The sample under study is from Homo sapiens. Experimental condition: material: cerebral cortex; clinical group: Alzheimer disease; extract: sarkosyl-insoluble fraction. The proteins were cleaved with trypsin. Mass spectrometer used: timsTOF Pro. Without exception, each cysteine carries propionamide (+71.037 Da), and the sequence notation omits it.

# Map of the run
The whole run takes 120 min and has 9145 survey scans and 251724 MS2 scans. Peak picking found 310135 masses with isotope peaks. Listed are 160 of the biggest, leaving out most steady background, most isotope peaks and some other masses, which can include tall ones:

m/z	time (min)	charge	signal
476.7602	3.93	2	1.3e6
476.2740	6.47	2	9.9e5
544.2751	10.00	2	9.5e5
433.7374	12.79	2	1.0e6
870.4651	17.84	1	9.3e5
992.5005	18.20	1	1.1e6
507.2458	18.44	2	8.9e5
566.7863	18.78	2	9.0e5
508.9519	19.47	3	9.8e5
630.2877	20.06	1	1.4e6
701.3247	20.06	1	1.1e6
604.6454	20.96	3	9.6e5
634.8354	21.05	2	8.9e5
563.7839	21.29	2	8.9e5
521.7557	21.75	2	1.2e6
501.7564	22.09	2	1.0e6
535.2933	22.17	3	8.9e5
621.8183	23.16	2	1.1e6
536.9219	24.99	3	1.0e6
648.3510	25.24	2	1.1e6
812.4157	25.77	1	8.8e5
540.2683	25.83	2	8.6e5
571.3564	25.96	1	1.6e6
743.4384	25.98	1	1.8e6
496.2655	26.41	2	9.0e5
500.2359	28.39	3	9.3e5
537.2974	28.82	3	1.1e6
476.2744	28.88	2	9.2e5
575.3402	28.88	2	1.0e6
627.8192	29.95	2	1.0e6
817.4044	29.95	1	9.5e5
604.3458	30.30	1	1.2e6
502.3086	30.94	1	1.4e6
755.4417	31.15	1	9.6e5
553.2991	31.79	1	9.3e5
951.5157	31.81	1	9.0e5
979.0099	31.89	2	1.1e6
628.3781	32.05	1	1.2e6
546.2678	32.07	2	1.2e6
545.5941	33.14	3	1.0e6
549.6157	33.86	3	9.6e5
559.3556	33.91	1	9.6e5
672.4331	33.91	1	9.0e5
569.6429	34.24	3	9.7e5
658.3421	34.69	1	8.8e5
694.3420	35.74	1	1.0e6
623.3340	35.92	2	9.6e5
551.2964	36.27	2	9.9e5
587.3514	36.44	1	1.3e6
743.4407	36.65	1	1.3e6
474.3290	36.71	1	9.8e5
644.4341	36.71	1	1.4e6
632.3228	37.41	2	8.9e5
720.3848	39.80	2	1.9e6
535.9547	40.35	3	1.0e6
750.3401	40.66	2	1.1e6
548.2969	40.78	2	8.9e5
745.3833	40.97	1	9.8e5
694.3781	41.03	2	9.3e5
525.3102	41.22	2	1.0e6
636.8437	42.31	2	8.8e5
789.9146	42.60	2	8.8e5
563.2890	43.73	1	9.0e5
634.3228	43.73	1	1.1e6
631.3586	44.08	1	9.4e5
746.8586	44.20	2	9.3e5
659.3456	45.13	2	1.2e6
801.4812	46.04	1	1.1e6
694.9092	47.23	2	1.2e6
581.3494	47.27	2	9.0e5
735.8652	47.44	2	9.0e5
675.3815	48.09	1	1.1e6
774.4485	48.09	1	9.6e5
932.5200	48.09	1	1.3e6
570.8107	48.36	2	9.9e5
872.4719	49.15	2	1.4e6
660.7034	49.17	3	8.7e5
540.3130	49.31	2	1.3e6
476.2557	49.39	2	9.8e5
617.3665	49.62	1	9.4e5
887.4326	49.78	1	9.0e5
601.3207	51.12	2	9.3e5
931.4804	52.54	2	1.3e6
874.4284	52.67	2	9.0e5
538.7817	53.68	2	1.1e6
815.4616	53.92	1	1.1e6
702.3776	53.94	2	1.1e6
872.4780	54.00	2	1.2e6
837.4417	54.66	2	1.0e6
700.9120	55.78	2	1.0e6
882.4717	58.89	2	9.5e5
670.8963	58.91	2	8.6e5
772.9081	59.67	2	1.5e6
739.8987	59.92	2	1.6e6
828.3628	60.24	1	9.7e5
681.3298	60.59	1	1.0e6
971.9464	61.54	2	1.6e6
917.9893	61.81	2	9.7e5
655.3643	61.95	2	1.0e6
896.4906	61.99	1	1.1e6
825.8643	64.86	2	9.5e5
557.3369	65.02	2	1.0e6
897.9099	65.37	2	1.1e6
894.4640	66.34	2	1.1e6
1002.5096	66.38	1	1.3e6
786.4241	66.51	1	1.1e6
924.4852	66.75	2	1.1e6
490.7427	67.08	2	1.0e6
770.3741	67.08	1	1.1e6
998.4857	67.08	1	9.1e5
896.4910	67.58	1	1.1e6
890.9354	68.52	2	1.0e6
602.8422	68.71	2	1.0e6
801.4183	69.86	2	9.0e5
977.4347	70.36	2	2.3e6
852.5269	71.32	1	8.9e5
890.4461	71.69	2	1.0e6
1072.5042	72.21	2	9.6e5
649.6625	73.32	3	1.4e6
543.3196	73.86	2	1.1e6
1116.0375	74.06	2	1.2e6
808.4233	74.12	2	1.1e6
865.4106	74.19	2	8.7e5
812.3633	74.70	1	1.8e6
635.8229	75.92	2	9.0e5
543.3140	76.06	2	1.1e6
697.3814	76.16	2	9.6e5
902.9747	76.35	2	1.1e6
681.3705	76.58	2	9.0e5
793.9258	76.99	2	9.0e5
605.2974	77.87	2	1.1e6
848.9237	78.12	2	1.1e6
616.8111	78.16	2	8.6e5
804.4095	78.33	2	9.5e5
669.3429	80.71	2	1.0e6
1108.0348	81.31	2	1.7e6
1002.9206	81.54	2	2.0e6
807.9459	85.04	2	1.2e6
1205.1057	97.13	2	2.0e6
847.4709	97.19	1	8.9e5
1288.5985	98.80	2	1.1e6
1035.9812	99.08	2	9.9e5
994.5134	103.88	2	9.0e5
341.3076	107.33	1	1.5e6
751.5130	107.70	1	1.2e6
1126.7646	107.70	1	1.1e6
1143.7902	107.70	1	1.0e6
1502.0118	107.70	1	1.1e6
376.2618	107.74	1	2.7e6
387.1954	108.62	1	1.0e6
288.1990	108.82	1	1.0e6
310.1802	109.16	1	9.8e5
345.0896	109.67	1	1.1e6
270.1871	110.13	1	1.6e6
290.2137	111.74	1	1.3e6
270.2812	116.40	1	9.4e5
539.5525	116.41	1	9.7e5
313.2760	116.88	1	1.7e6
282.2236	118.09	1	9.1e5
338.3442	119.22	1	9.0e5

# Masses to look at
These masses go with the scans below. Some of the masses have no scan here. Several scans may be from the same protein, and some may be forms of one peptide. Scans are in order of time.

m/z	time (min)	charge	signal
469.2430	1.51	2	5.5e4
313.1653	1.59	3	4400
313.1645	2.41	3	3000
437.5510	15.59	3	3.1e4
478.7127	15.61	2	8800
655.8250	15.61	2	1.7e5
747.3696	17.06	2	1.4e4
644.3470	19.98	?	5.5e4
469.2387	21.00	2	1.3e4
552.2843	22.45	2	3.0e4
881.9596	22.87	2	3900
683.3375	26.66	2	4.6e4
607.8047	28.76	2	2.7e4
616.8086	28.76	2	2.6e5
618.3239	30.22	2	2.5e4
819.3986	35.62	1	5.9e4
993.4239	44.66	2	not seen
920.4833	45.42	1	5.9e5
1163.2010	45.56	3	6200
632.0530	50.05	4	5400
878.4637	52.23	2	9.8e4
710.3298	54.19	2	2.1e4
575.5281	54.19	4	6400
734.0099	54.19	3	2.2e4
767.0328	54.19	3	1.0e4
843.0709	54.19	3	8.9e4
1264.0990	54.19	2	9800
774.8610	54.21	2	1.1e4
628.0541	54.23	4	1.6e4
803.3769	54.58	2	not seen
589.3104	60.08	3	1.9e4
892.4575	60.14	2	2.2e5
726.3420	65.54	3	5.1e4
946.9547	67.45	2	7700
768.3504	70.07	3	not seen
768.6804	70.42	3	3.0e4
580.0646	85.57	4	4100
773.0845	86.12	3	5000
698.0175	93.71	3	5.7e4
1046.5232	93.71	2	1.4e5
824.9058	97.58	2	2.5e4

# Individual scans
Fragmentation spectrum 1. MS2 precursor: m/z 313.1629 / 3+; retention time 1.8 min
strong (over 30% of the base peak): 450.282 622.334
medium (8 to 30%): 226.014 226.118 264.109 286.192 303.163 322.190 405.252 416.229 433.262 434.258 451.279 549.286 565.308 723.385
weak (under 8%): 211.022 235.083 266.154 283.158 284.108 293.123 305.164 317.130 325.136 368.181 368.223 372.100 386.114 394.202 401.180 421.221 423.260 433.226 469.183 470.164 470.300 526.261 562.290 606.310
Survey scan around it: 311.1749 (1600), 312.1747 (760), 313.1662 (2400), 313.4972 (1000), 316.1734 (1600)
Assignments:
322.190,y2 +FR
450.282,y3 +K
565.308,y4 +D
283.158,y4++
622.334,y5 +G
723.385,y6 +T
305.164,y2-NH3
433.262,y3-NH3
Rank 1: VDTGDKFR
Assignment confidence: 0.99
Protein: Spectrin beta chain, non-erythrocytic 1 (SPTBN1, Q01082)

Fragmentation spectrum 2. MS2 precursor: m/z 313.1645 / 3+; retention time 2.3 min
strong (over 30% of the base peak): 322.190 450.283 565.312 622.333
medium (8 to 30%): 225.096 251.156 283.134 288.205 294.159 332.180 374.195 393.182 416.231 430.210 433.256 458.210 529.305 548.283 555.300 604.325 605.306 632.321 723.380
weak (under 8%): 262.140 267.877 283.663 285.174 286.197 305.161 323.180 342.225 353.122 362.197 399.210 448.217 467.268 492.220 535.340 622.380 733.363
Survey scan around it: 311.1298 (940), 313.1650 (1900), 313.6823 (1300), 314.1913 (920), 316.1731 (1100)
Same precursor as scan 1 and at about the same time. The peaks in common include scan 1's y2, y3, y4, y5 and y6.
Assignments:
322.190,y2 +FR
450.283,y3 +K
565.312,y4 +D
622.333,y5 +G
723.380,y6 +T
362.197,y6++
305.161,y2-NH3
433.256,y3-NH3
548.283,y4-NH3
604.325,y5-H2O
605.306,y5-NH3
448.217,int(GDKF)
Rank 1: VDTGDKFR
Assignment confidence: 0.99
Protein: Spectrin beta chain, non-erythrocytic 1 (SPTBN1, Q01082)

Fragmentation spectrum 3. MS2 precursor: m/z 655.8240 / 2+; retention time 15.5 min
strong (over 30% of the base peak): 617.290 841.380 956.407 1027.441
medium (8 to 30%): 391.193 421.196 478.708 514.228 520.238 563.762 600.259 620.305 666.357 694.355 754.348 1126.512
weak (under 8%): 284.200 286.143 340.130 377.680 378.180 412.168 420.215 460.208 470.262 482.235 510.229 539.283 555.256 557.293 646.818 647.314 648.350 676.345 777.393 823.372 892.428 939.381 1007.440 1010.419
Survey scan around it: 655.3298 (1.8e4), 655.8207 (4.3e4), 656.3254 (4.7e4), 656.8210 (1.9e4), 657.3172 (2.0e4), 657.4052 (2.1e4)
Assignments:
391.193,y3 +SER
520.238,y4 +E
617.290,y5 +P
754.348,y6 +H
377.680,y6++
841.380,y7 +S
421.196,y7++
956.407,y8 +D
478.708,y8++
1027.441,y9 +A
514.228,y9++
1126.512,y10 +V
563.762,y10++
620.305,y11++ +L
284.200,b3 +ALV
470.262,b5 +AD
557.293,b6 +S
694.355,b7 +H
600.259,y5-NH3
823.372,y7-H2O
939.381,y8-NH3
1010.419,y9-NH3
555.256,y10-NH3++
539.283,b6-H2O
676.345,b7-H2O
666.357,a7
646.818,precursor-H2O++
647.314,precursor-NH3++
Rank 1: ALVADSHPESER
Assignment confidence: 0.99
Protein: Spectrin beta chain, non-erythrocytic 1 (SPTBN1, Q01082)

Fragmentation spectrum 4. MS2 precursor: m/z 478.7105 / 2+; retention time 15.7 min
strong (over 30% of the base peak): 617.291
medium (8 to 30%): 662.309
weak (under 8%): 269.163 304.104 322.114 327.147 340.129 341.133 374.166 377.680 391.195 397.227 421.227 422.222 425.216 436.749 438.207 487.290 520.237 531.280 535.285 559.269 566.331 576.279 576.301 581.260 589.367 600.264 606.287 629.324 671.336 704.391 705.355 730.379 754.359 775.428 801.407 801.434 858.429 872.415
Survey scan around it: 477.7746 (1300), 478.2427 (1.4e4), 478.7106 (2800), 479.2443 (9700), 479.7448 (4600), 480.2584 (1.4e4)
Compared with scan 3, the neutral mass is about 354.23 Da lighter. The two peak together, so the shorter may have broken off the longer in the ion source. Shared peaks include that scan's y3, y4, y5, y6 and y6++. Shifted by that mass: that scan's b7 to 340.129 (b3 here).
Assignments:
391.195,y3 +SER
520.237,y4 +E
617.291,y5 +P
754.359,y6 +H
377.680,y6++
340.129,b3 +DSH
374.166,y3-NH3
600.264,y5-NH3
322.114,b3-H2O
Rank 1: DSHPESER
Assignment confidence: 0.98
Protein: Spectrin beta chain, non-erythrocytic 1 (SPTBN1, Q01082)

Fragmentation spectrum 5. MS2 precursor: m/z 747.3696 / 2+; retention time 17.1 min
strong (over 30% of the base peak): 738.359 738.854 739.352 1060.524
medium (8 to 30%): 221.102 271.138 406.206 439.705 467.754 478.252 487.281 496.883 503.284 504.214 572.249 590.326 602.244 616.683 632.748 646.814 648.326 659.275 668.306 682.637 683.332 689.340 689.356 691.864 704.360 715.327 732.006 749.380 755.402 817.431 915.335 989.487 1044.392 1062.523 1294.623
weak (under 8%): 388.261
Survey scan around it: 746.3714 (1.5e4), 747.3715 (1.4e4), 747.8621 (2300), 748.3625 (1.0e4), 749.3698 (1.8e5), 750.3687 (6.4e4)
Assignments:
388.261,y3 +IQK
503.284,y4 +D
689.340,y6 +AD
817.431,y7 +K
989.487,y9 +GD
1060.524,y10 +A
1294.623,y12 +AY
683.332,y13++ +A
271.138,b3 +QAA
659.275,b7-H2O
738.359,precursor-H2O++
738.854,precursor-NH3++
739.352,precursor-NH3++ isotope
Rank 1: QAAYAGDKADDIQK
Assignment confidence: 0.99
Protein: Spectrin beta chain, non-erythrocytic 1 (SPTBN1, Q01082)

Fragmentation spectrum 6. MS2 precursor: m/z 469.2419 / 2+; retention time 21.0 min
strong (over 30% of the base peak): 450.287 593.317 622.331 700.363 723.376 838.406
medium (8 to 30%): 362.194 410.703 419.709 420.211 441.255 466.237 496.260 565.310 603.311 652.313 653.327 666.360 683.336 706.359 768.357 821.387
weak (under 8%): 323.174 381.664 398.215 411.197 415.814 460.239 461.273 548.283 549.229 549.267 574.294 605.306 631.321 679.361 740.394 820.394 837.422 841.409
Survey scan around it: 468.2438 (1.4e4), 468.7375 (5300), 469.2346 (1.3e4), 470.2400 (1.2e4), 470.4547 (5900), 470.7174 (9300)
The same neutral mass as scan 1, at another charge, but 19 min later. Shared peaks include that scan's y3, y4, y5 and y6.
Assignments:
450.287,y3 +KFR
565.310,y4 +D
622.331,y5 +G
723.376,y6 +T
362.194,y6++
838.406,y7 +D
419.709,y7++
548.283,y4-NH3
605.306,y5-NH3
706.359,y6-NH3
820.394,y7-H2O
821.387,y7-NH3
410.703,y7-H2O++
411.197,y7-NH3++
460.239,precursor-H2O++
Rank 1: VDTGDKFR
Assignment confidence: 0.99
Protein: Spectrin beta chain, non-erythrocytic 1 (SPTBN1, Q01082)

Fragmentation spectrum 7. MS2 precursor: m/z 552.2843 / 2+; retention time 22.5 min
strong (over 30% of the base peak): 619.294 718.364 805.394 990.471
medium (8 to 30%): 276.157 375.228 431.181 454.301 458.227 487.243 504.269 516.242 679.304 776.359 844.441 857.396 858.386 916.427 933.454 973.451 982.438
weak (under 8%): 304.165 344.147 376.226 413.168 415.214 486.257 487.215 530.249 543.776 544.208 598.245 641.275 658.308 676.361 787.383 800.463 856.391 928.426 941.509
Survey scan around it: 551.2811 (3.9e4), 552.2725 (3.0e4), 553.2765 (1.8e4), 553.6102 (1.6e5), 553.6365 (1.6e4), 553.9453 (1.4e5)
Assignments:
276.157,y2 +EK
375.228,y3 +V
504.269,y4 +E
619.294,y5 +D
718.364,y6 +V
805.394,y7 +S
933.454,y8 +Q
990.471,y9 +G
486.257,y4-H2O
487.243,y4-NH3
787.383,y7-H2O
916.427,y8-NH3
458.227,y8-H2O++
973.451,y9-NH3
543.776,precursor-NH3++
344.147,int(VDE)
431.181,int(SVDE)
Rank 1: IGQSVDEVEK
Assignment confidence: 0.99
Protein: Spectrin beta chain, non-erythrocytic 1 (SPTBN1, Q01082)

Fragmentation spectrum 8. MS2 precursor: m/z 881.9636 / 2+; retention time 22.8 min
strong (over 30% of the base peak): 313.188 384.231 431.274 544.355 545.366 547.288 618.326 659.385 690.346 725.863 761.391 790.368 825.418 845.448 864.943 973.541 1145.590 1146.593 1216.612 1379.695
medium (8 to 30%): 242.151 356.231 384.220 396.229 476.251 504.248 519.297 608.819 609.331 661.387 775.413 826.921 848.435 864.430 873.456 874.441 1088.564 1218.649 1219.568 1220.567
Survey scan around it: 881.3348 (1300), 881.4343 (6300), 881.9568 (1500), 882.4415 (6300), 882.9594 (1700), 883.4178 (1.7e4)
Assignments:
431.274,y3 +QKR
544.355,y4 +I
659.385,y5 +D
845.448,y7 +AD
973.541,y8 +K
1088.564,y9 +D
1145.590,y10 +G
1216.612,y11 +A
608.819,y11++
1379.695,y12 +Y
690.346,y12++
725.863,y13++ +A
761.391,y14++ +A
825.418,y15++ +Q
242.151,b2 +LQ
313.188,b3 +A
384.220,b4 +A
547.288,b5 +Y
618.326,b6 +A
790.368,b8 +GD
1219.568,b12
356.231,a4
519.297,a5
873.456,precursor-NH3++
1146.593,y10 isotope
1220.567,b12 isotope
Rank 1: LQAAYAGDKADDIQKR
Assignment confidence: 0.99
Protein: Spectrin beta chain, non-erythrocytic 1 (SPTBN1, Q01082)

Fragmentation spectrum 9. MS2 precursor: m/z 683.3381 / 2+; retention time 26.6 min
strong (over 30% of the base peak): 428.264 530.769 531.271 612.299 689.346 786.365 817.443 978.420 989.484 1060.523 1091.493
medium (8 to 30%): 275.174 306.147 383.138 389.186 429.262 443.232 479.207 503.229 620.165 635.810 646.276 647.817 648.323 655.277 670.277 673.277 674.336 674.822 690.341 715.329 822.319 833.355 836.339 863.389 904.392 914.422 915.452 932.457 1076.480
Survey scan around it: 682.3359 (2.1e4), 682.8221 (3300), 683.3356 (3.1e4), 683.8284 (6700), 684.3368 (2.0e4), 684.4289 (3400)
Against scan 5, this peptide measures about 128.06 Da lighter. Shared peaks include that scan's y6, y7, y9 and y10.
Assignments:
275.174,y2 +QK
689.346,y6
817.443,y7 +K
932.457,y8 +D
989.484,y9 +G
1060.523,y10 +A
530.769,y10++
612.299,y11++ +Y
647.817,y12++ +A
306.147,b3 +AAY
863.389,b9
978.420,b10 +D
1091.493,b11 +I
915.452,y8-NH3
674.336,precursor-H2O++
674.822,precursor-NH3++
531.271,y10++ isotope
648.323,y12++ isotope
Rank 1: AAYAGDKADDIQK
Assignment confidence: 0.99
Protein: Spectrin beta chain, non-erythrocytic 1 (SPTBN1, Q01082)

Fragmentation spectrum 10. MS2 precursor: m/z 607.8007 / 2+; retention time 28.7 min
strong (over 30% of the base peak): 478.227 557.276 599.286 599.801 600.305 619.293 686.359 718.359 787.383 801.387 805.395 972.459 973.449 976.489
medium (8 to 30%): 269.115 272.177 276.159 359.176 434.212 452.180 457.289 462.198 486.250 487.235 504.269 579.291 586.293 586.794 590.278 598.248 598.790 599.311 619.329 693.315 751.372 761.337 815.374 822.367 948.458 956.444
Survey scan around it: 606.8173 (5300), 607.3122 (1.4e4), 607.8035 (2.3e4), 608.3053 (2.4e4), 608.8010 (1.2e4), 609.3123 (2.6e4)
Against scan 7, the neutral mass is about 111.03 Da heavier. Shared peaks include that scan's y2, y4, y5 and y6.
Assignments:
276.159,y2 +EK
504.269,y4 +EV
619.293,y5 +D
718.359,y6 +V
787.383,y7 +S[Dehydrated]
972.459,y9 +GQ
486.250,y4-H2O
487.235,y4-NH3
478.227,y9-NH3++
693.315,b7-H2O
822.367,b8-H2O
598.790,precursor-H2O++
599.286,precursor-NH3++
Rank 1: EIGQS[Dehydrated]VDEVEK
Assignment confidence: 0.65
Other possibilities: E[Dehydrated]IGQSVDEVEK (0.20)
Same sequence; the site is what is uncertain.
Protein: Spectrin beta chain, non-erythrocytic 1 (SPTBN1, Q01082)

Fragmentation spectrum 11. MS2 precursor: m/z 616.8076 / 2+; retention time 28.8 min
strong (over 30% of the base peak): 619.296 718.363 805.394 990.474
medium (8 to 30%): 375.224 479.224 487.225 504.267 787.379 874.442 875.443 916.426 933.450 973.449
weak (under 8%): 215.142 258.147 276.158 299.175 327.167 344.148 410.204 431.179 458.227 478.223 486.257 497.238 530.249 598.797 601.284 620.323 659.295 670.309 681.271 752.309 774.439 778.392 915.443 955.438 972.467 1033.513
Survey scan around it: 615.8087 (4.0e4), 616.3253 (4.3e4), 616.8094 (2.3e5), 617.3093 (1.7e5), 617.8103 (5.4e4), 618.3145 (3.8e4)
Compared with scan 7, the neutral mass is about 129.05 Da heavier. Shared peaks include scan 7's y2, y3, y4, y5, y6, y7, y8 and y9.
Assignments:
276.158,y2 +EK
375.224,y3 +V
504.267,y4 +E
619.296,y5 +D
718.363,y6 +V
805.394,y7 +S
933.450,y8 +Q
990.474,y9 +G
258.147,y2-H2O
486.257,y4-H2O
601.284,y5-H2O
787.379,y7-H2O
915.443,y8-H2O
916.426,y8-NH3
458.227,y8-H2O++
972.467,y9-H2O
973.449,y9-NH3
487.225,y9-NH3++
410.204,b4-H2O
497.238,b5-H2O
215.142,a2
344.148,int(VDE)
431.179,int(SVDE)
Rank 1: EIGQSVDEVEK
Assignment confidence: 0.99
Protein: Spectrin beta chain, non-erythrocytic 1 (SPTBN1, Q01082)

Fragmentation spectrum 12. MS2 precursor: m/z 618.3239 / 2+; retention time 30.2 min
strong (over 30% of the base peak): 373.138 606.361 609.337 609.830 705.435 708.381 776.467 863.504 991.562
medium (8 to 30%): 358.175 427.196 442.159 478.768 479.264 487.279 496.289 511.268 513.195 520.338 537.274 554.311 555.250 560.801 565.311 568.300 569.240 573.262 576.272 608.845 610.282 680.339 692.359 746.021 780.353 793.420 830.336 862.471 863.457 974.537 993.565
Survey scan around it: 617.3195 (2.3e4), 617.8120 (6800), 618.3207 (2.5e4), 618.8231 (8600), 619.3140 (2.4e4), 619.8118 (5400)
Assignments:
606.361,y5
705.435,y6 +V
776.467,y7 +A
863.504,y8 +S
991.562,y9 +Q
496.289,y9++
560.801,y10++ +E
373.138,b3 +DEQ
974.537,y9-NH3
487.279,y9-H2O++
442.159,b4-H2O
513.195,b5-H2O
830.336,b8-H2O
Rank 1: DEQSAVSMLKK
Assignment confidence: 0.99
Protein: Spectrin beta chain, non-erythrocytic 1 (SPTBN1, Q01082)

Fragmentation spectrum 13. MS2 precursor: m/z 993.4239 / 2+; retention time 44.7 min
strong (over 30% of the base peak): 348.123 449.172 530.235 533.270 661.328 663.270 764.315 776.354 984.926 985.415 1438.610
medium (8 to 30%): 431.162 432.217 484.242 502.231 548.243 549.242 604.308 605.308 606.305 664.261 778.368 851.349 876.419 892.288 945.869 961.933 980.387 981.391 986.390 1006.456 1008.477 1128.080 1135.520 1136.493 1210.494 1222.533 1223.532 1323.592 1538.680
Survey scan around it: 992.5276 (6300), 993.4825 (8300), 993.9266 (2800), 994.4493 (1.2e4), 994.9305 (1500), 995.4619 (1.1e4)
Assignments:
432.217,y3 +EQR
533.270,y4 +T
604.308,y5 +A
661.328,y6 +G
776.354,y7 +N[Deamidated]
1006.456,y9 +MV
1135.520,y10 +E
1222.533,y11 +S
1323.592,y12 +T
1438.610,y13 +D
348.123,b3 +M[Oxidation]AE
449.172,b4 +T
548.243,b5 +V
663.270,b6 +D
764.315,b7 +T
851.349,b8 +S
980.387,b9 +E
1210.494,b11 +MV
431.162,b4-H2O
484.242,b5-CH4SO
530.235,b5-H2O
984.926,precursor-NH3++
1223.532,y11 isotope
Rank 1: M[Oxidation]AETVDTSEMVN[Deamidated]GATEQR
Assignment confidence: 0.99
Protein: Spectrin beta chain, non-erythrocytic 1 (SPTBN1, Q01082)

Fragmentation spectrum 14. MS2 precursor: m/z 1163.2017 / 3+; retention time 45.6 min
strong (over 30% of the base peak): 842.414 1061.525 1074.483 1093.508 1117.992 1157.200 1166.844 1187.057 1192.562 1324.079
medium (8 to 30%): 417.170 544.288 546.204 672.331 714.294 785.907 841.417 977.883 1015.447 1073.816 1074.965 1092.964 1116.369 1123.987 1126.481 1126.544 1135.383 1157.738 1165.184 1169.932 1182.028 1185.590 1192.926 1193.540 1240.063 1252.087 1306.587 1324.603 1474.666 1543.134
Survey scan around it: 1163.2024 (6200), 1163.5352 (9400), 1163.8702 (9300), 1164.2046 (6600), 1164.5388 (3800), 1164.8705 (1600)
Assignments: none made
Rank 1: unassigned

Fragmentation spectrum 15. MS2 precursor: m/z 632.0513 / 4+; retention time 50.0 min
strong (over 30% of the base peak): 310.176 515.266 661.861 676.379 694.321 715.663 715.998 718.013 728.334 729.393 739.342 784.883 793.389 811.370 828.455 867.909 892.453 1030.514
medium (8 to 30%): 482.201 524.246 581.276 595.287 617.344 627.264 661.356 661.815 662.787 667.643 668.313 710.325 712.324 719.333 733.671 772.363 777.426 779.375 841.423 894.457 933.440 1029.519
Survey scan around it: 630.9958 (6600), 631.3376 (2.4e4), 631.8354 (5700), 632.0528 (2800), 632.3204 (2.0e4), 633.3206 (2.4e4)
Assignments:
793.389,y6
892.453,y7 +V
1029.519,y8 +H
515.266,y8++
811.370,y13++
867.909,y14++ +L
667.643,y16+++ +HE
715.663,y18+++ +GS
739.342,y19+++ +A
772.363,y20+++ +V
310.176,b3 +[Glu->pyro-Glu]-EVV
729.393,y6-CH4SO
828.455,y7-CH4SO
779.375,y13-CH4SO++
715.998,y18+++ isotope
Rank 1: [Glu->pyro-Glu]-EVVAGSHELGQDYEHVTM[Oxidation]LQER
Assignment confidence: 0.30
Protein: Spectrin beta chain, non-erythrocytic 1 (SPTBN1, Q01082), if the peptide is right

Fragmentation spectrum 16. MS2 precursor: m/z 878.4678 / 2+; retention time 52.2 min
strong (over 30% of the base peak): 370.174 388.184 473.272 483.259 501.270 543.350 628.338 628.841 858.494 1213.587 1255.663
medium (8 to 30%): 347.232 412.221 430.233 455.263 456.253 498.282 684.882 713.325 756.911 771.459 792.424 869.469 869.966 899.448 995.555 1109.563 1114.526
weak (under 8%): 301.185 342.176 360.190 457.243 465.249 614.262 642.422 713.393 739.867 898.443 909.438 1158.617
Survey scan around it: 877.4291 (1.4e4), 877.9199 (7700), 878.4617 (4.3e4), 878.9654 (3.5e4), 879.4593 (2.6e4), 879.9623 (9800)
Assignments:
347.232,y3 +SLK
543.350,y5 +PV
642.422,y6 +V
771.459,y7 +E
858.494,y8 +S
995.555,y9 +H
498.282,y9++
1158.617,y10 +Y
1255.663,y11 +P
628.338,y11++
684.882,y12++ +I
713.393,y13++ +G
756.911,y14++ +S
792.424,y15++ +A
388.184,b5
501.270,b6 +I
898.443,b9 +PYH
1114.526,b11 +SE
1213.587,b12 +V
370.174,b5-H2O
483.259,b6-H2O
739.867,b15-H2O++
360.190,a5
473.272,a6
869.469,precursor-H2O++
869.966,precursor-NH3++
614.262,int(PYHSE)
713.325,int(PYHSEV)
628.841,y11++ isotope
Rank 1: TAASGIPYHSEVPVSLK
Assignment confidence: 0.99
Protein: Spectrin beta chain, non-erythrocytic 1 (SPTBN1, Q01082)

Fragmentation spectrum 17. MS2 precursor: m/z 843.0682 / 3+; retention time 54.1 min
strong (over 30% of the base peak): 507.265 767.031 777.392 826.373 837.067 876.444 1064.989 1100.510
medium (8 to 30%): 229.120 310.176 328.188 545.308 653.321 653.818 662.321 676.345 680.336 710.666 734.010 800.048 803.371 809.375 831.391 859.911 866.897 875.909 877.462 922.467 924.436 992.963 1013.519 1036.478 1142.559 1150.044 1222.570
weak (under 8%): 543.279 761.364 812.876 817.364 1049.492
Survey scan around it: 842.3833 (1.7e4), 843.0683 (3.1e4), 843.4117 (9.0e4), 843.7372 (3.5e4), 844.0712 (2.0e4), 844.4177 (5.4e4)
Assignments:
545.308,y4
676.345,y5 +M
777.392,y6 +T
1013.519,y8 +HV
507.265,y8++
1142.559,y9 +E
653.321,y10++ +Y
803.371,y13++ +GQD
859.911,y14++ +L
924.436,y15++ +E
992.963,y16++ +H
1036.478,y17++ +S
1064.989,y18++ +G
1100.510,y19++ +A
734.010,y19+++
1150.044,y20++ +V
767.031,y20+++
229.120,b2 +EV
328.188,b3 +V
543.279,b6 +AGS
680.336,b7 +H
809.375,b8 +E
922.467,b9 +L
1222.570,b12 +GQD
826.373,b15++ +YEH
875.909,b16++ +V
310.176,b3-H2O
662.321,b7-H2O
817.364,b15-H2O++
866.897,b16-H2O++
837.067,precursor-H2O+++
653.818,y10++ isotope
Rank 1: EVVAGSHELGQDYEHVTMLQER
Assignment confidence: 0.99
Protein: Spectrin beta chain, non-erythrocytic 1 (SPTBN1, Q01082)

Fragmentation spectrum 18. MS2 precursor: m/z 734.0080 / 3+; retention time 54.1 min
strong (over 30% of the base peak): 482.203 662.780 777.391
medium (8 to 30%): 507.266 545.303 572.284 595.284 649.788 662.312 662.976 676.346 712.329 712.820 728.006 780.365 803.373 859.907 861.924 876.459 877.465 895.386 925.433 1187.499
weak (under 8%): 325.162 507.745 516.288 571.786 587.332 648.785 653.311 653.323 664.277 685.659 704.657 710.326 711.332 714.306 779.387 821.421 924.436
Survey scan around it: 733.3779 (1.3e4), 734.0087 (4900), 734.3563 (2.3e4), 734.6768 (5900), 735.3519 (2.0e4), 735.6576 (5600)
Relative to scan 17, this peptide measures about 327.18 Da lighter. The two peak together, so the shorter may have broken off the longer in the ion source. Shared peaks include scan 17's y4, y5, y6, y8++, y10++, y13++, y14++ and y15++. Moved by the same mass, divided by the ion's charge: scan 17's b8 to 482.203 (b5 here), b9 to 595.284 (b6 here), b12 to 895.386 (b9 here), b15++ to 662.780 (b12++ here), b16++ to 712.329 (b13++ here).
Assignments:
545.303,y4
676.346,y5 +M
777.391,y6 +T
876.459,y7 +V
507.266,y8++ +H
571.786,y9++ +E
653.311,y10++ +Y
803.373,y13++ +GQD
859.907,y14++ +L
924.436,y15++ +E
662.312,y16+++ +H
710.326,y18+++ +GS
482.203,b5
595.284,b6 +L
780.365,b8 +GQ
895.386,b9 +D
1187.499,b11 +YE
662.780,b12++ +H
712.329,b13++ +V
728.006,precursor-H2O+++
Rank 1: AGSHELGQDYEHVTMLQER
Assignment confidence: 0.99
Protein: Spectrin beta chain, non-erythrocytic 1 (SPTBN1, Q01082)

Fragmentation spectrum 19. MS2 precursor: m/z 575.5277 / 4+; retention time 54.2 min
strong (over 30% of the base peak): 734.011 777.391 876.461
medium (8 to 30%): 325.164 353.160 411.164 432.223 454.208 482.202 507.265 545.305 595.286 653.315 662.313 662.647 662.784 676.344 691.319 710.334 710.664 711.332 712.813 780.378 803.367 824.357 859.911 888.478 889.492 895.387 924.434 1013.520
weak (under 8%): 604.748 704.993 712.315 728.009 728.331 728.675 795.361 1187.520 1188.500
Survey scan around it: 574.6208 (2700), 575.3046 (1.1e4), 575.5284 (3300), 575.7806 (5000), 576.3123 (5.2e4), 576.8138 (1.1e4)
Relative to scan 18, this peptide measures about 99.08 Da heavier. The two peak together, so the shorter may have broken off the longer in the ion source. The peaks in common include scan 18's y7, y8++, y10++, y13++, y14++, y15++, y16+++ and y18+++. Shifted by that mass, divided by the ion's charge: that scan's b12++ to 712.315 (b13++ here).
Assignments:
432.223,y3 +QER
545.305,y4 +L
676.344,y5 +M
777.391,y6 +T
876.461,y7 +V
1013.520,y8 +H
507.265,y8++
653.315,y10++ +YE
803.367,y13++ +GQD
859.911,y14++ +L
924.434,y15++ +E
662.313,y16+++ +H
691.319,y17+++ +S
710.334,y18+++ +G
734.011,y19+++ +A
712.315,b13++
353.160,int(AGSH)
411.164,int(GSHE)
662.647,y16+++ isotope
710.664,y18+++ isotope
712.813,b13++ isotope
Rank 1: VAGSHELGQDYEHVTMLQER
Assignment confidence: 0.99
Protein: Spectrin beta chain, non-erythrocytic 1 (SPTBN1, Q01082)

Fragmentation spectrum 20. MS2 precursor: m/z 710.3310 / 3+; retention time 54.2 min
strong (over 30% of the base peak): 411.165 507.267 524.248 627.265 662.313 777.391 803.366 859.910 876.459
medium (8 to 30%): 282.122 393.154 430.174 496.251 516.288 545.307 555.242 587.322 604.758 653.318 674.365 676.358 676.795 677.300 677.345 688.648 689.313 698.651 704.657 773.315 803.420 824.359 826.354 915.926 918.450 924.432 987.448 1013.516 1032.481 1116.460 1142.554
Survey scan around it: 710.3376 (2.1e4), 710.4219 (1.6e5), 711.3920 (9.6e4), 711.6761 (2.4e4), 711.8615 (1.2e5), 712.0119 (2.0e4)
Compared with scan 18, this peptide measures about 71.03 Da lighter. The peaks in common include scan 18's y6, y7, y8++, y10++, y13++, y14++, y15++ and y16+++. Shifted by that mass, divided by the ion's charge: scan 18's b5 to 411.165 (b4 here), b6 to 524.248 (b5 here), b9 to 824.359 (b8 here), b11 to 1116.460 (b10 here), b12++ to 627.265 (b11++ here).
Assignments:
545.307,y4
777.391,y6 +TM
876.459,y7 +V
1013.516,y8 +H
507.267,y8++
1142.554,y9 +E
653.318,y10++ +Y
803.366,y13++ +GQD
859.910,y14++ +L
924.432,y15++ +E
662.313,y16+++ +H
282.122,b3 +GSH
411.165,b4 +E
524.248,b5 +L
824.359,b8 +GQD
1116.460,b10 +YE
627.265,b11++ +H
676.795,b12++ +V
915.926,y15-NH3++
393.154,b4-H2O
496.251,a5
704.657,precursor-NH3+++
430.174,int(YEH)
677.300,b12++ isotope
Rank 1: GSHELGQDYEHVTMLQER
Assignment confidence: 0.99
Protein: Spectrin beta chain, non-erythrocytic 1 (SPTBN1, Q01082)

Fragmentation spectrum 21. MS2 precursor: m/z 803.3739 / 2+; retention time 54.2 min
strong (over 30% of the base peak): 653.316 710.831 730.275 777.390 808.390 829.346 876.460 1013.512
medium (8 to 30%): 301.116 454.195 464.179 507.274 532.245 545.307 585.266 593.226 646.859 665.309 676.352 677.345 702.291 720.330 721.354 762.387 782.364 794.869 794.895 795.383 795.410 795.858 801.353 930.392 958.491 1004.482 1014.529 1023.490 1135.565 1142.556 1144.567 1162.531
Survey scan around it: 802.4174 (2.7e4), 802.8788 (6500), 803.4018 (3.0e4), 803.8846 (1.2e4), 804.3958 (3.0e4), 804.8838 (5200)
Compared with scan 20, this peptide measures about 523.24 Da lighter. The peaks in common include scan 20's y4, y6, y7, y8, y9 and y10++. Shifted by that mass: scan 20's b8 to 301.116 (b3 here), b10 to 593.226 (b5 here).
Assignments:
545.307,y4
676.352,y5 +M
777.390,y6 +T
876.460,y7 +V
1013.512,y8 +H
1142.556,y9 +E
653.316,y10++ +Y
710.831,y11++ +D
301.116,b3 +GQD
464.179,b4 +Y
593.226,b5 +E
730.275,b6 +H
829.346,b7 +V
930.392,b8 +T
801.353,a7
794.869,precursor-NH3++
Rank 1: GQDYEHVTMLQER
Assignment confidence: 0.99
Protein: Spectrin beta chain, non-erythrocytic 1 (SPTBN1, Q01082)

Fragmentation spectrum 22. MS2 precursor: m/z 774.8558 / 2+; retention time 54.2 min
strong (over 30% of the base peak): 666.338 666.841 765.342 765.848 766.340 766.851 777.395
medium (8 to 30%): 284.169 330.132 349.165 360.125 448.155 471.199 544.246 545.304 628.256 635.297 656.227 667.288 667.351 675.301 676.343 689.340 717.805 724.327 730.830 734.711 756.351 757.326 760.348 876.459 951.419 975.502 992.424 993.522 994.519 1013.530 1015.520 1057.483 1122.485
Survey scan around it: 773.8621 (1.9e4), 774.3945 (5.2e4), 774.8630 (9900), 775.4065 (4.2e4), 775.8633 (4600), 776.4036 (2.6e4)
Relative to scan 21, the neutral mass is about 57.04 Da lighter. The peaks in common include that scan's y4, y5, y6, y7 and y8.
Assignments:
545.304,y4
676.343,y5 +M
777.395,y6 +T
876.459,y7 +V
1013.530,y8 +H
656.227,b5-NH3
765.848,precursor-H2O++
766.340,precursor-NH3++
Rank 1: QDYEHVTMLQER
Assignment confidence: 0.80
Protein: Spectrin beta chain, non-erythrocytic 1 (SPTBN1, Q01082), if the peptide is right

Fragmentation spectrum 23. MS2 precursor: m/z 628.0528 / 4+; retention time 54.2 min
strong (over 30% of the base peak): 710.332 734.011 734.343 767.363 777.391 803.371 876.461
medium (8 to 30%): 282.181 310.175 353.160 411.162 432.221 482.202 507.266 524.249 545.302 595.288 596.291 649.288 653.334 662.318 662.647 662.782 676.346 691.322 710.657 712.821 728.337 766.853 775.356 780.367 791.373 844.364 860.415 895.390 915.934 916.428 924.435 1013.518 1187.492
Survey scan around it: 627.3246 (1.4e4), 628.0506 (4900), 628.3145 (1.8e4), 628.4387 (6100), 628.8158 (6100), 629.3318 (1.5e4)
Compared with scan 17, the neutral mass is about 18.00 Da lighter. Shared peaks include that scan's y4, y5, y6, y8, y8++, y13++, y15++ and y19+++. Shifted by that mass: scan 17's b8 to 791.373.
Assignments:
432.221,y3 +QER
545.302,y4 +L
676.346,y5 +M
777.391,y6 +T
876.461,y7 +V
1013.518,y8 +H
507.266,y8++
803.371,y13++
924.435,y15++ +EL
691.322,y17+++ +SH
710.332,y18+++ +G
734.011,y19+++ +A
310.175,b3 +[Glu->pyro-Glu]-EVV
662.318,b7
791.373,b8 +E
915.934,y15-NH3++
282.181,a3
353.160,int(AGSH)
411.162,int(GSHE)
916.428,y15-NH3++ isotope
Rank 1: [Glu->pyro-Glu]-EVVAGSHELGQDYEHVTMLQER
Assignment confidence: 0.70
Protein: Spectrin beta chain, non-erythrocytic 1 (SPTBN1, Q01082), if the peptide is right

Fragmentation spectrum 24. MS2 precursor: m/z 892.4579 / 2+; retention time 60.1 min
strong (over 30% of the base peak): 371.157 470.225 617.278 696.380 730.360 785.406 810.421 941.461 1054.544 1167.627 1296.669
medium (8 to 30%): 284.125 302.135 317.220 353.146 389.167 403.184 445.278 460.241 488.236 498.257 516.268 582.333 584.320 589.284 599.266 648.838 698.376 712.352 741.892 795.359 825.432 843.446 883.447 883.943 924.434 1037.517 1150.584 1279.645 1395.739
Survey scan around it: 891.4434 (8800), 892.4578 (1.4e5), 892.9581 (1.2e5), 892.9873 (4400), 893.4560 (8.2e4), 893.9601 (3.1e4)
Assignments:
317.220,y3 +GIK
445.278,y4 +Q
582.333,y5 +H
696.380,y6 +N
810.421,y7 +N
941.461,y8 +M
1054.544,y9 +L
1167.627,y10 +L
584.320,y10++
1296.669,y11 +E
648.838,y11++
1395.739,y12 +V
698.376,y12++
741.892,y13++ +S
785.406,y14++ +S
302.135,b3 +DVS
389.167,b4 +S
488.236,b5 +V
617.278,b6 +E
730.360,b7 +L
843.446,b8 +L
924.434,y8-NH3
1037.517,y9-NH3
1279.645,y11-NH3
284.125,b3-H2O
371.157,b4-H2O
470.225,b5-H2O
599.266,b6-H2O
712.352,b7-H2O
825.432,b8-H2O
460.241,a5
589.284,a6
883.447,precursor-H2O++
883.943,precursor-NH3++
403.184,int(SSVE)
Rank 1: DVSSVELLMNNHQGIK
Assignment confidence: 0.99
Protein: Spectrin beta chain, non-erythrocytic 1 (SPTBN1, Q01082)

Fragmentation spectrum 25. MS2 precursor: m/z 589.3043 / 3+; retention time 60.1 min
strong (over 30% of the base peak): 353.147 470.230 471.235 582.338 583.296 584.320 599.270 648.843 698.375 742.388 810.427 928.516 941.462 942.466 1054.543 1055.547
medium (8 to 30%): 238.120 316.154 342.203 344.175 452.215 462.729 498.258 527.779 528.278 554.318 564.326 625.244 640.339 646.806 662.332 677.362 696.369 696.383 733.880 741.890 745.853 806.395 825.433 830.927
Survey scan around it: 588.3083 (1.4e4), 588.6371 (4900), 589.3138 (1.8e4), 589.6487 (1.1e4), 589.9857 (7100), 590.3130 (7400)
Assignments:
582.338,y5
696.383,y6 +N
810.427,y7 +N
941.462,y8 +M
471.235,y8++
1054.543,y9 +L
527.779,y9++
584.320,y10++ +L
648.843,y11++ +E
698.375,y12++ +V
741.890,y13++ +S
470.230,b5
599.270,b6 +E
825.433,b8 +LL
462.729,y8-NH3++
640.339,y11-NH3++
353.147,b4-H2O
452.215,b5-H2O
583.296,precursor-H2O+++
316.154,int(SVE)
342.203,int(VEL)
528.278,y9++ isotope
942.466,y8 isotope
1055.547,y9 isotope
Rank 1: DVS[Dehydrated]SVELLMNNHQGIK
Assignment confidence: 0.45
Other possibilities: D[Dehydrated]VSSVELLMNNHQGIK (0.40); DVSS[Dehydrated]VELLMNNHQGIK (0.05)
Same sequence; the site is what is uncertain.
Protein: Spectrin beta chain, non-erythrocytic 1 (SPTBN1, Q01082)

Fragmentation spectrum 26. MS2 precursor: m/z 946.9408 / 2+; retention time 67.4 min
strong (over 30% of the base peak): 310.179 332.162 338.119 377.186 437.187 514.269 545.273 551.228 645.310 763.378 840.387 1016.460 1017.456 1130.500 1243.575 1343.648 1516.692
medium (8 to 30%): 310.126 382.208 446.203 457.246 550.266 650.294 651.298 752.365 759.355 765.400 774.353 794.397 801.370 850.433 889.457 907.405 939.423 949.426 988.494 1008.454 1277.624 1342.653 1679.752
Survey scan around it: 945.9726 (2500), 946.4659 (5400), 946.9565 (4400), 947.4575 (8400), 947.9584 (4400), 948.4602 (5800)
Assignments:
310.179,y2 +YK
457.246,y3 +F
514.269,y4 +G
645.310,y5 +M
774.353,y6 +E
1016.460,y8 +NQ
1130.500,y9 +N
1243.575,y10 +I
1342.653,y11 +V
1516.692,y12 +C
1679.752,y13 +Y
840.387,y13++
377.186,b3 +NVY
551.228,b4 +C
650.294,b5 +V
763.378,b6 +I
310.126,int(YC-CO)
338.119,int(YC)
437.187,int(VYC)
1017.456,y8 isotope
Rank 1: NVYCVINNQEMGFYK
Assignment confidence: 0.99
Protein: Spectrin beta chain, non-erythrocytic 1 (SPTBN1, Q01082)

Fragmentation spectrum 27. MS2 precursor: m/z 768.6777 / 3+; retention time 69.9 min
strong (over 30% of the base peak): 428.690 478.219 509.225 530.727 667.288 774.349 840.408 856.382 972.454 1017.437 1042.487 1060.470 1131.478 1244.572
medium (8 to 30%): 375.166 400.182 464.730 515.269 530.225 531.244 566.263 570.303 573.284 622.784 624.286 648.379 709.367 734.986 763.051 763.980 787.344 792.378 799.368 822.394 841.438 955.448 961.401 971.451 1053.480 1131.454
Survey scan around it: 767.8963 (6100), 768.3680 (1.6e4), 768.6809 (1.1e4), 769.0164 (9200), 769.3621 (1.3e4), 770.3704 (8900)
Assignments:
774.349,y6
1017.437,y8 +N[Deamidated]Q
509.225,y8++
1131.478,y9 +N
1244.572,y10 +I
622.784,y10++
624.286,b5
787.344,b6 +Y
961.401,b7 +C
1060.470,b8 +V
Rank 1: SWHNVYCVINN[Deamidated]QEMGFYK
Assignment confidence: 0.65
Other possibilities: SWHNVYCVINNQ[Deamidated]EMGFYK (0.20)
Same sequence; the site is what is uncertain.
Protein: Spectrin beta chain, non-erythrocytic 1 (SPTBN1, Q01082)

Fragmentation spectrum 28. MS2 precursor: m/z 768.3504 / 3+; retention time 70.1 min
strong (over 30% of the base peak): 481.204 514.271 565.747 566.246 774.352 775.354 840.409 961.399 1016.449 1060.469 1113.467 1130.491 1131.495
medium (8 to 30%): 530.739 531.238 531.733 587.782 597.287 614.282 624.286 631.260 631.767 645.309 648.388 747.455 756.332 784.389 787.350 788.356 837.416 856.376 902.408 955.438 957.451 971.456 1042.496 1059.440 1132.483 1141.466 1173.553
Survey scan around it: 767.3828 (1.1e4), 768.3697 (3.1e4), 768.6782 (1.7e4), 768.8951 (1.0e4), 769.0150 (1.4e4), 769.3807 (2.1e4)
Against scan 26, this peptide measures about 410.16 Da heavier. Shared peaks include scan 26's y4, y5, y6, y8 and y9. Moved by the same mass: scan 26's b3 to 787.350 (b6 here), b4 to 961.399 (b7 here), b5 to 1060.469 (b8 here), b6 to 1173.553 (b9 here).
Assignments:
514.271,y4
645.309,y5 +M
774.352,y6 +E
902.408,y7 +Q
1016.449,y8 +N
1130.491,y9 +N
565.747,y9++
624.286,b5
787.350,b6 +Y
961.399,b7 +C
481.204,b7++
1060.469,b8 +V
530.739,b8++
1173.553,b9 +I
756.332,y6-H2O
1113.467,y9-NH3
566.246,y9++ isotope
Rank 1: SWHNVYCVINNQEMGFYK
Assignment confidence: 0.99
Protein: Spectrin beta chain, non-erythrocytic 1 (SPTBN1, Q01082)
Likely interfering peptide: ASSHSTDLMEAMAMGSVEASYK (3+), giving y5 597.287, y8 840.409, y9 971.456, b10 1059.440

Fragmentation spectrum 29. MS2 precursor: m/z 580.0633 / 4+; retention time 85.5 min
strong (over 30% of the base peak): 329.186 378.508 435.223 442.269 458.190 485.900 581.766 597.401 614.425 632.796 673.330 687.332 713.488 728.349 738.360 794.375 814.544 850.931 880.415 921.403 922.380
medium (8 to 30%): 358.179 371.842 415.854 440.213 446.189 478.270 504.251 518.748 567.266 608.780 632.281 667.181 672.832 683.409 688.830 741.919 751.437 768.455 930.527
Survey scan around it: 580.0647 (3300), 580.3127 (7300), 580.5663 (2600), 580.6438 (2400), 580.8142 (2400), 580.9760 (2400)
Assignments:
614.425,y5
713.488,y6 +V
814.544,y7 +T
597.401,y5-NH3
741.919,y13-H2O++
794.375,b15-NH3++
442.269,int(LQTV)
446.189,int(HGHN)
Rank 1: MPLATSTDHGHNLQTVQLLIK
Assignment confidence: 0.60
Protein: Spectrin beta chain, non-erythrocytic 1 (SPTBN1, Q01082), if the peptide is right

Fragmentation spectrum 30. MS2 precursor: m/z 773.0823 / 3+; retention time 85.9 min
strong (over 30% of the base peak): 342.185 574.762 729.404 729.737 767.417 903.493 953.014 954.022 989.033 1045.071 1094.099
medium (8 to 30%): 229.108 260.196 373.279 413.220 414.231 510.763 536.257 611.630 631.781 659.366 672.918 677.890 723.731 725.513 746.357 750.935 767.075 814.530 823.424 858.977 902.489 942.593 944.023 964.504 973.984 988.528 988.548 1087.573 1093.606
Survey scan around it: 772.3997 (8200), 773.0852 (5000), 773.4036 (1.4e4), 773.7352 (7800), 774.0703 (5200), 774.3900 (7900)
Assignments:
260.196,y2 +IK
373.279,y3 +L
814.530,y7
942.593,y8 +Q
750.935,y13++
858.977,y15++ +TD
902.489,y16++ +S
953.014,y17++ +T
988.528,y18++ +A
1045.071,y19++ +L
1093.606,y20++ +P
729.404,y20+++
342.185,b3 +MPL
413.220,b4 +A
574.762,b11++
631.781,b12++ +N
767.075,precursor-H2O+++
729.737,y20+++ isotope
1094.099,y20++ isotope
Rank 1: MPLATSTDHGHNLQTVQLLIK
Assignment confidence: 0.99
Protein: Spectrin beta chain, non-erythrocytic 1 (SPTBN1, Q01082)

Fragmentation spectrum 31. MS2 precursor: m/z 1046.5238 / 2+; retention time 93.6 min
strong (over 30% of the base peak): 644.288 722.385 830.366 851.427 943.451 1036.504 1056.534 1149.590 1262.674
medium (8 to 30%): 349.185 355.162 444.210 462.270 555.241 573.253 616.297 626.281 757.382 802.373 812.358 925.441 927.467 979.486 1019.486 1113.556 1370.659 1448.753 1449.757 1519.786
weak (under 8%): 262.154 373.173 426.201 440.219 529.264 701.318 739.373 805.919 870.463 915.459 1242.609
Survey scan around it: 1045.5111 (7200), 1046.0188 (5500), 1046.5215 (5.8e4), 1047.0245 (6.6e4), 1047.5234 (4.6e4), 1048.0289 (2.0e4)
Assignments:
262.154,y2 +SR
349.185,y3 +S
462.270,y4 +L
722.385,y6 +PY
851.427,y7 +E
979.486,y8 +Q
1036.504,y9 +G
1149.590,y10 +L
1262.674,y11 +L
1448.753,y12 +W
1519.786,y13 +A
373.173,b4
444.210,b5 +A
573.253,b6 +E
644.288,b7 +A
830.366,b8 +W
943.451,b9 +L
1056.534,b10 +L
1113.556,b11 +G
1370.659,b13 +QE
1019.486,y9-NH3
355.162,b4-H2O
426.201,b5-H2O
555.241,b6-H2O
626.281,b7-H2O
812.358,b8-H2O
925.441,b9-H2O
616.297,a7
802.373,a8
915.459,a9
1449.757,y12 isotope
Rank 1: DASVAEAWLLGQEPYLSSR
Assignment confidence: 0.99
Protein: Spectrin beta chain, non-erythrocytic 1 (SPTBN1, Q01082)

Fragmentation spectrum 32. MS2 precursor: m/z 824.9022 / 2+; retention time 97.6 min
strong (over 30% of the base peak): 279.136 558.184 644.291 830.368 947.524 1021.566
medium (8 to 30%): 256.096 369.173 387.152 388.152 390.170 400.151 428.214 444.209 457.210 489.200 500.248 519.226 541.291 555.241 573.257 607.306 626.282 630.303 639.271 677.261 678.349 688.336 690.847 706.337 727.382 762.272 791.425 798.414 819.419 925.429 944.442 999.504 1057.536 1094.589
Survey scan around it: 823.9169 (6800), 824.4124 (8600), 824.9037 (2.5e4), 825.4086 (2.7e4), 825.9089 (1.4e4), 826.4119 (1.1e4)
Against scan 31, the neutral mass is about 443.24 Da lighter. Recurring here: scan 31's b5, b6, b7 and b8. Moved by the same mass: scan 31's y6 to 279.136 (y2 here), y10 to 706.337 (y6 here), y11 to 819.419 (y7 here).
Assignments:
279.136,y2 +PY
706.337,y6
819.419,y7 +L
444.209,b5
573.257,b6 +E
644.291,b7 +A
830.368,b8 +W
390.170,y3-H2O
688.336,y6-H2O
256.096,b3-H2O
555.241,b6-H2O
626.282,b7-H2O
925.429,b9-H2O
428.214,int(LGQE)
500.248,int(EAWL)
Rank 1: DASVAEAWLLGQEPY
Assignment confidence: 0.90
Protein: Spectrin beta chain, non-erythrocytic 1 (SPTBN1, Q01082)

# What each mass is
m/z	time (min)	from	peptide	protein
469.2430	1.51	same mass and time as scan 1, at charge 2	VDTGDKFR	SPTBN1
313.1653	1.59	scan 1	VDTGDKFR	SPTBN1
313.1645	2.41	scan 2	VDTGDKFR	SPTBN1
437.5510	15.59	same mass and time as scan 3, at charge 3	ALVADSHPESER	SPTBN1
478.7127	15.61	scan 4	DSHPESER	SPTBN1
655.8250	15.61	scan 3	ALVADSHPESER	SPTBN1
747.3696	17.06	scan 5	QAAYAGDKADDIQK	SPTBN1
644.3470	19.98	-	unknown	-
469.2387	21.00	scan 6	VDTGDKFR	SPTBN1
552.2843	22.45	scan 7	IGQSVDEVEK	SPTBN1
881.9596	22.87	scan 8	LQAAYAGDKADDIQKR	SPTBN1
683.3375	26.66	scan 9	AAYAGDKADDIQK	SPTBN1
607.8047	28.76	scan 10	EIGQS[Dehydrated]VDEVEK (site uncertain)	SPTBN1
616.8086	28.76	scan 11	EIGQSVDEVEK	SPTBN1
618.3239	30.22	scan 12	DEQSAVSMLKK	SPTBN1
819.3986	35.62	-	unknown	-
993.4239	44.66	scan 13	M[Oxidation]AETVDTSEMVN[Deamidated]GATEQR	SPTBN1
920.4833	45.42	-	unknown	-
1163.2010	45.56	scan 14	unknown	-
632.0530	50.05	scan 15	[Glu->pyro-Glu]-EVVAGSHELGQDYEHVTM[Oxidation]LQER (only a guess)	SPTBN1, if the peptide is right
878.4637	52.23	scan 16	TAASGIPYHSEVPVSLK	SPTBN1
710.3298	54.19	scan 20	GSHELGQDYEHVTMLQER	SPTBN1
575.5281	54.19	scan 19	VAGSHELGQDYEHVTMLQER	SPTBN1
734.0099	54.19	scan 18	AGSHELGQDYEHVTMLQER	SPTBN1
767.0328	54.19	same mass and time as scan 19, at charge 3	VAGSHELGQDYEHVTMLQER	SPTBN1
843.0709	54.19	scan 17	EVVAGSHELGQDYEHVTMLQER	SPTBN1
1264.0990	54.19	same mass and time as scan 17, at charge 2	EVVAGSHELGQDYEHVTMLQER	SPTBN1
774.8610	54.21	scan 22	QDYEHVTMLQER (uncertain)	SPTBN1, if the peptide is right
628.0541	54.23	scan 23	[Glu->pyro-Glu]-EVVAGSHELGQDYEHVTMLQER (uncertain)	SPTBN1, if the peptide is right
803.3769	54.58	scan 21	GQDYEHVTMLQER	SPTBN1
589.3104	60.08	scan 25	DVS[Dehydrated]SVELLMNNHQGIK (site uncertain)	SPTBN1
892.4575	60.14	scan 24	DVSSVELLMNNHQGIK	SPTBN1
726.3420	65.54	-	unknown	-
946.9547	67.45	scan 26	NVYCVINNQEMGFYK	SPTBN1
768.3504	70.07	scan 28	SWHNVYCVINNQEMGFYK	SPTBN1
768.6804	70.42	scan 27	SWHNVYCVINN[Deamidated]QEMGFYK (site uncertain)	SPTBN1
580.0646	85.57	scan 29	MPLATSTDHGHNLQTVQLLIK (uncertain)	SPTBN1, if the peptide is right
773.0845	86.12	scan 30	MPLATSTDHGHNLQTVQLLIK	SPTBN1
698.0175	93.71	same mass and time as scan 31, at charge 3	DASVAEAWLLGQEPYLSSR	SPTBN1
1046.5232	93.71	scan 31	DASVAEAWLLGQEPYLSSR	SPTBN1
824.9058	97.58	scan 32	DASVAEAWLLGQEPY	SPTBN1

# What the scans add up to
- Scans 1, 2, 3, 4, 5, 6, 7, 8, 9, 10, 11, 12, 13, 16, 17, 18, 19, 20, 21, 24, 25, 26, 27, 28, 30, 31 and 32: 22 peptides of Spectrin beta chain, non-erythrocytic 1 (SPTBN1, Q01082). These scans cover residues 1505-1525, 1623-1633, 1657-1668, 1718-1739, 1870-1885, 1908-1915, 1942-1957, 2025-2054, 2141-2158, 2221-2238 and 2242-2258 of its 2364 residues. Scans 15, 22, 23 and 29 may belong here too.